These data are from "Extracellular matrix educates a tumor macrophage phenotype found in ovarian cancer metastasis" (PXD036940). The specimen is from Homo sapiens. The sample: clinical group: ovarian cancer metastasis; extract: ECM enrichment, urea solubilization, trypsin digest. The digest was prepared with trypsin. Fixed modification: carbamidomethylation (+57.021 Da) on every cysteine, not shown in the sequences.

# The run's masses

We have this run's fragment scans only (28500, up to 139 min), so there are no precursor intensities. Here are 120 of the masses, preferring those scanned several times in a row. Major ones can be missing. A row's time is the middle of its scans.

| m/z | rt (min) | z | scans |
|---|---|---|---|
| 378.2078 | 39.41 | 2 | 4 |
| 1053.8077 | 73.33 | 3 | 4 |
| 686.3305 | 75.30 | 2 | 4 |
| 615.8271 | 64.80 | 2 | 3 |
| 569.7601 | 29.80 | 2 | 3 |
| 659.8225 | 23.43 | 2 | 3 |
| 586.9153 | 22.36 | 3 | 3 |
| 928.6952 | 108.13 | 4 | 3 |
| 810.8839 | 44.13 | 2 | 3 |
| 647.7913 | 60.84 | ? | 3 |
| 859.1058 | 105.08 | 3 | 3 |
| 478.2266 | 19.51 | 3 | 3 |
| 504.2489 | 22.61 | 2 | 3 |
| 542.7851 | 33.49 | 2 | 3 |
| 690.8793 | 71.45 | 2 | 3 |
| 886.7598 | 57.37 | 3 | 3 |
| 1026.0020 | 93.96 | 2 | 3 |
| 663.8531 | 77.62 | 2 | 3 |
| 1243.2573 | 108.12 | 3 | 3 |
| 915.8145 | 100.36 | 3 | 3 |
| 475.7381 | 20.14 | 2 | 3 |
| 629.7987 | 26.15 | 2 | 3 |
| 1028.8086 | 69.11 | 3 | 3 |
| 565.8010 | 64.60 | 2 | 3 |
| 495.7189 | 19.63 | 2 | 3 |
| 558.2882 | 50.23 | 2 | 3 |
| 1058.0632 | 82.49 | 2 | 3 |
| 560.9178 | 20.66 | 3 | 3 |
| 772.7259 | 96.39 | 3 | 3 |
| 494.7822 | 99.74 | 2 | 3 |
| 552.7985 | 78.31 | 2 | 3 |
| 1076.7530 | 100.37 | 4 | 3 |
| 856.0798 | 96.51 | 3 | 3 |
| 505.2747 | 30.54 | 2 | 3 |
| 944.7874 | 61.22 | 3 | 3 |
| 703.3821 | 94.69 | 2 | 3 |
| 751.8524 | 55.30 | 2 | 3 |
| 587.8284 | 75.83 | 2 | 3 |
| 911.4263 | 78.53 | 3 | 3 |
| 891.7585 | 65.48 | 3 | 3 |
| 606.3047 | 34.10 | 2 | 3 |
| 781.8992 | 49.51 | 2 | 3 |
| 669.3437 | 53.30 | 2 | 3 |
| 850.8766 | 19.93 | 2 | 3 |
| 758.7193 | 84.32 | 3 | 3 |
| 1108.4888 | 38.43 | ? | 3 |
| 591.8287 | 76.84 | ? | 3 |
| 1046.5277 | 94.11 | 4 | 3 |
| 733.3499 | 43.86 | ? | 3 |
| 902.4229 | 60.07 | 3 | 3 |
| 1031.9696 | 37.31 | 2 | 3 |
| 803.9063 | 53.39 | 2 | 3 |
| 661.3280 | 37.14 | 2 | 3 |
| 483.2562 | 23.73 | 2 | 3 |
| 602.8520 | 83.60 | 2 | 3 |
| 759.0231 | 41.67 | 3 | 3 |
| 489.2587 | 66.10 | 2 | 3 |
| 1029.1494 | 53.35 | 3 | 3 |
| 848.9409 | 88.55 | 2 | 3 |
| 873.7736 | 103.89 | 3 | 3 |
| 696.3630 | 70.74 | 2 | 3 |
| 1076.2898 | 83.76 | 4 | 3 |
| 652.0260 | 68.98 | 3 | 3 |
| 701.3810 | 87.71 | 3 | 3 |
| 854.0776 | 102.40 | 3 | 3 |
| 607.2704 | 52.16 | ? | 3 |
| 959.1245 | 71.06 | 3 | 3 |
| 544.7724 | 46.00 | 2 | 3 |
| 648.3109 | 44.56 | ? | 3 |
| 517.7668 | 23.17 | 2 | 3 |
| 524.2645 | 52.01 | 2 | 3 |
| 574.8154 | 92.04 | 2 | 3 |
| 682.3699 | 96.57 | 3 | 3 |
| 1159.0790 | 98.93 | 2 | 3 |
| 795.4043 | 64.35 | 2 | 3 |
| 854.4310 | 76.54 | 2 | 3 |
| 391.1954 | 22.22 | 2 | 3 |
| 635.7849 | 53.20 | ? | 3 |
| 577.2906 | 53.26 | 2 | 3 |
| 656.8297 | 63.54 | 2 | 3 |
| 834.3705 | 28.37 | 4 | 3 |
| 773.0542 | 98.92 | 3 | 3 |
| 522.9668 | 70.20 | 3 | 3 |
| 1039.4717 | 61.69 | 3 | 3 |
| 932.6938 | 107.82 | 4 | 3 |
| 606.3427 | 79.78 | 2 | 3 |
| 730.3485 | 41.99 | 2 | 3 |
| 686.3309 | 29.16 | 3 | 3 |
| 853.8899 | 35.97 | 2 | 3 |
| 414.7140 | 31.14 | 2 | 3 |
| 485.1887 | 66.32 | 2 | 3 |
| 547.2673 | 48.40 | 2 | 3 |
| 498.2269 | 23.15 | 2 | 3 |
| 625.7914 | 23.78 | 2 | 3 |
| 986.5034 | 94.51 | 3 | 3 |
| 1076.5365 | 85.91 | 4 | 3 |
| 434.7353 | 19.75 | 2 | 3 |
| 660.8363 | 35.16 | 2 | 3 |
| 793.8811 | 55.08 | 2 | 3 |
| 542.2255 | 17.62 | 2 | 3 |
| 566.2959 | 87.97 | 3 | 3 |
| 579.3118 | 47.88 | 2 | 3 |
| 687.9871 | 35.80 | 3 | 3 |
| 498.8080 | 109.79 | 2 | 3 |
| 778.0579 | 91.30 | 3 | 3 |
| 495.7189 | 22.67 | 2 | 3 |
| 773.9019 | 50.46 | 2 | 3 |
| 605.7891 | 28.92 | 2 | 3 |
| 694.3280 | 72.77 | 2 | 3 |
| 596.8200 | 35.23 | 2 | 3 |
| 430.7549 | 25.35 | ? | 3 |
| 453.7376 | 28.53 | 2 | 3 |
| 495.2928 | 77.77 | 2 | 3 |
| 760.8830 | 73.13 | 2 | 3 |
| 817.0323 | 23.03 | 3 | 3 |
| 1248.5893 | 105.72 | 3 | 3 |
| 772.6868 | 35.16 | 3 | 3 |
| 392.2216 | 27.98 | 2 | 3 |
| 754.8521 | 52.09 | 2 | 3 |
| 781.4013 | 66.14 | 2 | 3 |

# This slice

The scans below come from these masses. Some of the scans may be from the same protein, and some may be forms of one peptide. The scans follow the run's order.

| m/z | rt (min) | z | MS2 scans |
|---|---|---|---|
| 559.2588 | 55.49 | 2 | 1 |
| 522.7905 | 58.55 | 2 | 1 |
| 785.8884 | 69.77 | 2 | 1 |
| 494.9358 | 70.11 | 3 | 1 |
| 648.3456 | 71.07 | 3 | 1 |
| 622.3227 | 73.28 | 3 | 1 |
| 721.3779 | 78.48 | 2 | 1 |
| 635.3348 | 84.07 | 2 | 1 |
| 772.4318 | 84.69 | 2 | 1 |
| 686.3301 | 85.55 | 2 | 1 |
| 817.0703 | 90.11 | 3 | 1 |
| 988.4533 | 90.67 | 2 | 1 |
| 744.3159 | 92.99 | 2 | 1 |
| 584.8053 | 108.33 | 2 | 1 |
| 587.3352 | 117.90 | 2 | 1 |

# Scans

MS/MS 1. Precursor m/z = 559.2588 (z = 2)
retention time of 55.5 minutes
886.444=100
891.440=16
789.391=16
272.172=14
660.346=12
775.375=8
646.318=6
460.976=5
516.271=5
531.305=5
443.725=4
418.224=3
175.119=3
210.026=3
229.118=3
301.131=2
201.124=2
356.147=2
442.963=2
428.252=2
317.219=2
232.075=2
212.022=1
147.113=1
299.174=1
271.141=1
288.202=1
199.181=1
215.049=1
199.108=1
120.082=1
Sequence: ACPEEIGWR
Estimated probability: 0.99
Peak assignments: 175.119 -> y1; 232.075 -> b2; 301.131 -> a3; 356.147 -> internal PEE; 418.224 -> y3; 443.725 -> y7(2+); 531.305 -> y4; 660.346 -> y5; 789.391 -> y6; 886.444 -> y7

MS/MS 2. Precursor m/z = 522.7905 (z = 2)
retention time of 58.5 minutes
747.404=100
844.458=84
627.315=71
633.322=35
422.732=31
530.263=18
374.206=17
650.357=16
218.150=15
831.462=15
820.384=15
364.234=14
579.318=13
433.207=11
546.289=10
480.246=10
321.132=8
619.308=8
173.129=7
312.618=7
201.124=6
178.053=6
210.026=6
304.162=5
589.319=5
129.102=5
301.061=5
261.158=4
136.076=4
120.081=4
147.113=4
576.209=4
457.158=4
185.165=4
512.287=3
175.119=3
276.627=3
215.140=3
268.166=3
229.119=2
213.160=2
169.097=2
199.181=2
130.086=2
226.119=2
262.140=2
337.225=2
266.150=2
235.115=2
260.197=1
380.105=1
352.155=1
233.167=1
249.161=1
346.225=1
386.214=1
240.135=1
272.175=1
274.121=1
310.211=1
Sequence: VTPPAVFDAK
Estimated probability: 0.99
Peak assignments: 120.081 -> imm. F; 129.102 -> y1-H2O; 130.086 -> y1-NH3; 147.113 -> y1; 169.097 -> internal PA; 173.129 -> a2; 201.124 -> b2; 218.150 -> y2; 266.150 -> internal PPA; 268.166 -> internal PAV; 374.206 -> y7(2+); 422.732 -> y8(2+); 433.207 -> internal AVFD; 480.246 -> y4; 512.287 -> internal PPAVF; 530.263 -> internal PAVFD; 579.318 -> y5; 627.315 -> internal PPAVFD; 633.322 -> y6-NH3; 650.357 -> y6; 747.404 -> y7; 844.458 -> y8

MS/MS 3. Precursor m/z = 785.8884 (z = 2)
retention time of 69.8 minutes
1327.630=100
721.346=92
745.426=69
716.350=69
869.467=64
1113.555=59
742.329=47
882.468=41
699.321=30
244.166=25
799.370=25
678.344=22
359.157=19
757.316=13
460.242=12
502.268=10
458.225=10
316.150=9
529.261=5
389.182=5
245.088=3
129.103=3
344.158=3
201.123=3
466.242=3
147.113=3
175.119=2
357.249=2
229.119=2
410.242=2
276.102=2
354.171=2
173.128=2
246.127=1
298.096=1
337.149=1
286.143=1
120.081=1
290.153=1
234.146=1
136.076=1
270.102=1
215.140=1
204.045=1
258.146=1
Sequence: (carb)-SIDVACHPGYALPK
Estimated probability: 0.25
Peak assignments: 129.103 -> y1-H2O; 136.076 -> imm. Y; 147.113 -> y1; 201.123 -> internal ID-CO; 229.119 -> internal ID; 244.166 -> y2; 270.102 -> internal CH-CO; 286.143 -> internal DVA; 298.096 -> internal CH; 357.249 -> y3; 359.157 -> b3; 389.182 -> internal PGYA; 458.225 -> b4; 502.268 -> internal PGYAL; 529.261 -> b5; 745.426 -> y7; 1113.555 -> y10

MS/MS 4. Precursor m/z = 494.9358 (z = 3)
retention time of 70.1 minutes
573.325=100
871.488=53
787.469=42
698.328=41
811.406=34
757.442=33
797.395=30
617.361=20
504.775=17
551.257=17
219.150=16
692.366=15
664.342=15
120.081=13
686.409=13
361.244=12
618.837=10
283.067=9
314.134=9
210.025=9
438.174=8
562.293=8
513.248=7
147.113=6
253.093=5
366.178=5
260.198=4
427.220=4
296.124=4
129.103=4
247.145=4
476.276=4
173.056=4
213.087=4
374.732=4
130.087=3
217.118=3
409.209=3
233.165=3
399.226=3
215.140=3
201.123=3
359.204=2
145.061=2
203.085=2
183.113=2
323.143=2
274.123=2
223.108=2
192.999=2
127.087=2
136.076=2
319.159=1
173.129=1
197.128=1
Sequence: VFLDHNALPDTLK
Estimated probability: 0.99
Peak assignments: 120.081 -> imm. F; 129.103 -> y1-H2O; 130.087 -> y1-NH3; 147.113 -> y1; 197.128 -> internal TL-H2O; 213.087 -> internal PD; 215.140 -> internal TL; 219.150 -> a2; 247.145 -> b2; 253.093 -> internal DH; 260.198 -> y2; 296.124 -> internal PDT-H2O; 314.134 -> internal PDT; 361.244 -> y3; 366.178 -> internal LDH; 427.220 -> internal LPDT; 438.174 -> internal DHNA; 476.276 -> y4; 504.775 -> y9(2+); 513.248 -> internal FLDH; 562.293 -> y10(2+); 573.325 -> y5; 618.837 -> y11(2+); 686.409 -> y6; 692.366 -> y12(2+); 757.442 -> y7; 797.395 -> b7; 871.488 -> y8

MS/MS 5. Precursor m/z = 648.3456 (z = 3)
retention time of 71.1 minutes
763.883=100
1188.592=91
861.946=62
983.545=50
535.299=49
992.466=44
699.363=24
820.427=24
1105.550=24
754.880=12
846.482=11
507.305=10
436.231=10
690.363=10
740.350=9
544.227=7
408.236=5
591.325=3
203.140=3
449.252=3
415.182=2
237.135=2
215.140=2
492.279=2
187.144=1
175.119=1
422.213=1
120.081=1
Sequence: LGQHVPTLHPTSEELTIA
Estimated probability: 0.99
Peak assignments: 187.144 -> internal TL-CO; 203.140 -> y2; 215.140 -> internal TL; 237.135 -> internal HV; 408.236 -> a4; 415.182 -> internal PTSE; 422.213 -> internal GQHV; 436.231 -> b4; 449.252 -> internal PTLH; 492.279 -> b9(2+); 507.305 -> a5; 535.299 -> b5; 544.227 -> internal PTSEE; 591.325 -> b11(2+); 690.363 -> b13-H2O(2+); 699.363 -> b13(2+); 754.880 -> b14-H2O(2+); 763.883 -> b14(2+); 820.427 -> b15(2+); 846.482 -> b8; 861.946 -> b16-H2O(2+); 983.545 -> b9

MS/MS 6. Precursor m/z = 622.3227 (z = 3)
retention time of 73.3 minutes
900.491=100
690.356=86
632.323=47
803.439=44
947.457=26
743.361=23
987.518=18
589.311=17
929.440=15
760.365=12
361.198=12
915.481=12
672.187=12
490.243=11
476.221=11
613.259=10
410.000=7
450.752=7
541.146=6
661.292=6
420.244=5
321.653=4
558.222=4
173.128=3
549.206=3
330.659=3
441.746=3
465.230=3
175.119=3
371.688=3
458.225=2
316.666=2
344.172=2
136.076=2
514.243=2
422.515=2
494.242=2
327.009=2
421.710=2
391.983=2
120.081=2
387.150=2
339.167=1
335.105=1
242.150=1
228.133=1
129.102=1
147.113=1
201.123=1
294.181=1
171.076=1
Sequence: QVEHPSVTSPLTVEWR
Estimated probability: 0.99
Peak assignments: 173.128 -> internal VT-CO; 175.119 -> y1; 201.123 -> internal VT; 228.133 -> b2; 330.659 -> b6-H2O(2+); 339.167 -> b3-H2O; 344.172 -> y2-NH3; 361.198 -> y2; 441.746 -> y7-H2O(2+); 450.752 -> y7(2+); 476.221 -> b4-H2O; 490.243 -> y3; 494.242 -> b4; 589.311 -> y4; 661.292 -> b6-NH3; 690.356 -> y5; 760.365 -> b7-NH3; 803.439 -> y6; 900.491 -> y7; 947.457 -> b9-H2O; 987.518 -> y8

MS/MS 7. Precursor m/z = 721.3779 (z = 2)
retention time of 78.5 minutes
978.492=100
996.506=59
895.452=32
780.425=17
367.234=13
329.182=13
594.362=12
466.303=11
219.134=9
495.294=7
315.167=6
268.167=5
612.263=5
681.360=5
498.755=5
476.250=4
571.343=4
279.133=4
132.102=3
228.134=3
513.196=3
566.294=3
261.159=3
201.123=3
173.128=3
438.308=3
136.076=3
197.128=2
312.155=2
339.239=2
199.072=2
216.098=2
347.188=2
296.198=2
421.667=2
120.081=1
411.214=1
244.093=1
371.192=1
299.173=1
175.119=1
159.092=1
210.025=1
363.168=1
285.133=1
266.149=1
Sequence: VPVAVQGEDTVQSL
Estimated probability: 0.98
Peak assignments: 132.102 -> y1; 197.128 -> b2; 201.123 -> y2-H2O; 216.098 -> internal QS; 219.134 -> y2; 228.134 -> internal VQ; 268.167 -> internal PVA; 296.198 -> b3; 299.173 -> internal AVQ; 315.167 -> internal VQS; 329.182 -> y3-H2O; 339.239 -> a4; 367.234 -> b4; 438.308 -> a5; 466.303 -> b5; 495.294 -> internal PVAVQ; 594.362 -> b6; 780.425 -> b8; 895.452 -> b9; 978.492 -> b10-H2O; 996.506 -> b10

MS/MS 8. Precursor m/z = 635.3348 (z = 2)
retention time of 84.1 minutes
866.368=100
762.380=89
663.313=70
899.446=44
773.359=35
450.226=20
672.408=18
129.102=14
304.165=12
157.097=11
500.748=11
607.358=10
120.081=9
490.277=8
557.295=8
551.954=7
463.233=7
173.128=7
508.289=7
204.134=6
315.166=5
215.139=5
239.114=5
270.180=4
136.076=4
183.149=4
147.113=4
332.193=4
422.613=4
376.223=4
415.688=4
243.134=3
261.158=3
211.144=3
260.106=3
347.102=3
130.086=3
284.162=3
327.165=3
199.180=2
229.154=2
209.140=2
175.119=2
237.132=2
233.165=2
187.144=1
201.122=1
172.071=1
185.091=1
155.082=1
Sequence: (carb)-ILTHVAEMQGK
Estimated probability: 0.90
Peak assignments: 129.102 -> a1; 130.086 -> y1-NH3; 147.113 -> y1; 157.097 -> b1; 187.144 -> internal LT-CO; 204.134 -> y2; 215.139 -> internal LT; 239.114 -> internal TH; 260.106 -> internal MQ; 270.180 -> b2; 315.166 -> y3-NH3; 332.193 -> y3; 450.226 -> y8(2+); 463.233 -> y4; 490.277 -> b4-H2O; 500.748 -> y9(2+); 508.289 -> b4; 557.295 -> y10(2+); 607.358 -> b5; 663.313 -> y6; 762.380 -> y7; 899.446 -> y8

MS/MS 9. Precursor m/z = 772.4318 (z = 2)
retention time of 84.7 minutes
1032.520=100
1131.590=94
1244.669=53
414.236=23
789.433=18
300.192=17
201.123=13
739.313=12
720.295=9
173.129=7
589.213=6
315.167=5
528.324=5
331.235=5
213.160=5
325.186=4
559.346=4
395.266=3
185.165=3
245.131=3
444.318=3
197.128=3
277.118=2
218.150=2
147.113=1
Sequence: TVVLVDQTEDILAK
Estimated probability: 0.99
Peak assignments: 147.113 -> y1; 173.129 -> a2; 185.165 -> internal VL-CO; 201.123 -> b2; 213.160 -> internal VL; 218.150 -> y2; 300.192 -> b3; 331.235 -> y3; 395.266 -> b4-H2O; 444.318 -> y4; 559.346 -> y5; 789.433 -> y7; 1032.520 -> y9; 1131.590 -> y10; 1244.669 -> y11

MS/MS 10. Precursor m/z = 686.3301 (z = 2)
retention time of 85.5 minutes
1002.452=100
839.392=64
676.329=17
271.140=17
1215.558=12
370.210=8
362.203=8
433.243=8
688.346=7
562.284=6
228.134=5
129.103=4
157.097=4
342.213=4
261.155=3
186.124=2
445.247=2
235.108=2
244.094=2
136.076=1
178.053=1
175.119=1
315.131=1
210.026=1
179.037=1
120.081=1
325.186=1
Sequence: (carb)-INVYYNEATGGK
Estimated probability: 0.85
Peak assignments: 129.103 -> a1; 136.076 -> imm. Y; 157.097 -> b1; 186.124 -> y2-H2O; 244.094 -> internal NE; 261.155 -> y3; 271.140 -> b2; 315.131 -> internal NEA; 342.213 -> a3; 362.203 -> y4; 370.210 -> b3; 433.243 -> y5; 562.284 -> y6; 676.329 -> y7; 839.392 -> y8; 1002.452 -> y9; 1215.558 -> y11

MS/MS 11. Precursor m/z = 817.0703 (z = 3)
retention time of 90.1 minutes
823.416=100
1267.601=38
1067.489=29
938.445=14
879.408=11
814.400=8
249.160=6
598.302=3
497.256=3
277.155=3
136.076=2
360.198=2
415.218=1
Sequence: LYETALLSSGFSLEDPQTHANR
Estimated probability: 0.90
Peak assignments: 136.076 -> imm. Y; 249.160 -> a2; 277.155 -> b2; 360.198 -> y3; 415.218 -> internal ETAL; 497.256 -> y4; 598.302 -> y5; 823.416 -> y7; 938.445 -> y8; 1067.489 -> y9; 1267.601 -> y11

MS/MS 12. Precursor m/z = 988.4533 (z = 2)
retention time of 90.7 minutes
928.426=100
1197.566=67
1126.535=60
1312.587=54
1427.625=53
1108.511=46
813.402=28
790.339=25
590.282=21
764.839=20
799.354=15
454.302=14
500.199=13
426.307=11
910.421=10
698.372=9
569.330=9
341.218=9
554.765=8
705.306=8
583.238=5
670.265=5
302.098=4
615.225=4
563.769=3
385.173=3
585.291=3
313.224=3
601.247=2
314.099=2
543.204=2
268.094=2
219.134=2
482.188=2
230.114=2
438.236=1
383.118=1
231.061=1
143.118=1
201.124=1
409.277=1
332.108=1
Sequence: LGLGIDEDDPTADDTSAAVT
Estimated probability: 0.99
Peak assignments: 143.118 -> a2; 201.124 -> y2-H2O; 219.134 -> y2; 230.114 -> internal SAA; 231.061 -> internal DD; 302.098 -> internal ADD; 313.224 -> a4; 314.099 -> internal DDT-H2O; 332.108 -> internal DDT; 341.218 -> b4; 385.173 -> internal DPTA; 426.307 -> a5; 454.302 -> b5; 500.199 -> internal PTADD; 569.330 -> b6; 601.247 -> internal PTADDT; 698.372 -> b7; 813.402 -> b8; 910.421 -> b9-H2O; 928.426 -> b9; 1108.511 -> b11-H2O; 1126.535 -> b11; 1197.566 -> b12; 1312.587 -> b13; 1427.625 -> b14

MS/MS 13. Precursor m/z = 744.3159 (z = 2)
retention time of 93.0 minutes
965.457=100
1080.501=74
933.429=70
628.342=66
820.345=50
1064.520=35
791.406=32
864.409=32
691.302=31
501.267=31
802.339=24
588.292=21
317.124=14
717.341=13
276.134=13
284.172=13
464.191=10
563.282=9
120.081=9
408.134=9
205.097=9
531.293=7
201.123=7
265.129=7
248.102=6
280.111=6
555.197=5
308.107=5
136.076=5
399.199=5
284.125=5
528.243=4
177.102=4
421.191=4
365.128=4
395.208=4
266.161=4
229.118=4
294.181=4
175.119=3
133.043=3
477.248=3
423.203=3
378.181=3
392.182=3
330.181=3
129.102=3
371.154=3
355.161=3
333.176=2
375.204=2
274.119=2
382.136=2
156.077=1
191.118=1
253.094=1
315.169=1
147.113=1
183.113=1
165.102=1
Sequence: (carb)-GFCFLEYEDHK
Estimated probability: 0.85
Peak assignments: 120.081 -> imm. F; 129.102 -> y1-H2O; 133.043 -> imm. C(cam); 136.076 -> imm. Y; 147.113 -> y1; 248.102 -> b2; 266.161 -> y2-H2O; 284.172 -> y2; 382.136 -> internal EDH; 399.199 -> y3; 408.134 -> b3; 421.191 -> internal CFL; 528.243 -> y4; 555.197 -> b4; 691.302 -> y5; 802.339 -> y6-H2O; 820.345 -> y6; 933.429 -> y7; 1080.501 -> y8

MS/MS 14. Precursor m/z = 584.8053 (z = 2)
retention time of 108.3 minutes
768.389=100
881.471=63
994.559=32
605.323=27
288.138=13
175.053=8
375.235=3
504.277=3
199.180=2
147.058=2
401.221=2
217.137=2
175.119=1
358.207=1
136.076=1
Sequence: (carb)-MLLYTEVTR
Estimated probability: 0.85
Peak assignments: 136.076 -> imm. Y; 147.058 -> a1; 175.053 -> b1; 175.119 -> y1; 288.138 -> b2; 358.207 -> y3-NH3; 375.235 -> y3; 401.221 -> b3; 504.277 -> y4; 605.323 -> y5; 768.389 -> y6; 881.471 -> y7; 994.559 -> y8

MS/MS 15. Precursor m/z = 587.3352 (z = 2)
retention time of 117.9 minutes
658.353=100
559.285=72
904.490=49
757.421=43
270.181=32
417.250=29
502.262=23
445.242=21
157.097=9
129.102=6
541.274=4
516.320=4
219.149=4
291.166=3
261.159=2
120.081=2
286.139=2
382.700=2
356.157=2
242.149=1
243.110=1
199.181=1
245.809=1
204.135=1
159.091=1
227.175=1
Sequence: (carb)-IIFVVGGPGSGK
Estimated probability: 0.85
Peak assignments: 120.081 -> imm. F; 129.102 -> a1; 157.097 -> b1; 204.135 -> y2; 261.159 -> internal IF; 270.181 -> b2; 291.166 -> y3; 417.250 -> b3; 445.242 -> y5; 502.262 -> y6; 516.320 -> b4; 541.274 -> y7-H2O; 559.285 -> y7; 658.353 -> y8; 757.421 -> y9; 904.490 -> y10

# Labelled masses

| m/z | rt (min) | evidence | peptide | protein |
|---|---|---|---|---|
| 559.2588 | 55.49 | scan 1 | ACPEEIGWR | ITGB2 |
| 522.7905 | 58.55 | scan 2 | VTPPAVFDAK | ANXA3 |
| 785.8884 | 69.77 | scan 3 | (carb)-SIDVACHPGYALPK (only a guess) | CFH, if the peptide is right |
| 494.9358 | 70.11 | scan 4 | VFLDHNALPDTLK | ITGB2 |
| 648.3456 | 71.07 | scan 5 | LGQHVPTLHPTSEELTIA | SAR1A (or a close relative) |
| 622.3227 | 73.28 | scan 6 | QVEHPSVTSPLTVEWR | HLA-DRB1 (or a close relative) |
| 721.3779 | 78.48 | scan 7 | VPVAVQGEDTVQSL | C3 |
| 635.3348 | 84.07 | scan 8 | (carb)-ILTHVAEMQGK | SUN2 |
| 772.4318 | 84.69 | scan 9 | TVVLVDQTEDILAK | HADH |
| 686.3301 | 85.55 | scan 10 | (carb)-INVYYNEATGGK | TUBB4B |
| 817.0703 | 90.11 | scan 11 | LYETALLSSGFSLEDPQTHANR | HSP90AA1 |
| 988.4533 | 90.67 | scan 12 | LGLGIDEDDPTADDTSAAVT | HSP90AA1 |
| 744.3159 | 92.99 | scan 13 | (carb)-GFCFLEYEDHK | HNRNPR (or a close relative) |
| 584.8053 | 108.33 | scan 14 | (carb)-MLLYTEVTR | GDI2 (or a close relative) |
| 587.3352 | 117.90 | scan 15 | (carb)-IIFVVGGPGSGK | AK1 |

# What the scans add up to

- Scans 1 and 4: 2 peptides of Integrin beta-2 (ITGB2, P05107). These scans cover residues 245-253 and 367-379 of its 769 residues.
- Scans 11 and 12: 2 peptides of Heat shock protein HSP 90-alpha (HSP90AA1, P07900). These scans cover residues 666-687 and 694-713 of its 732 residues.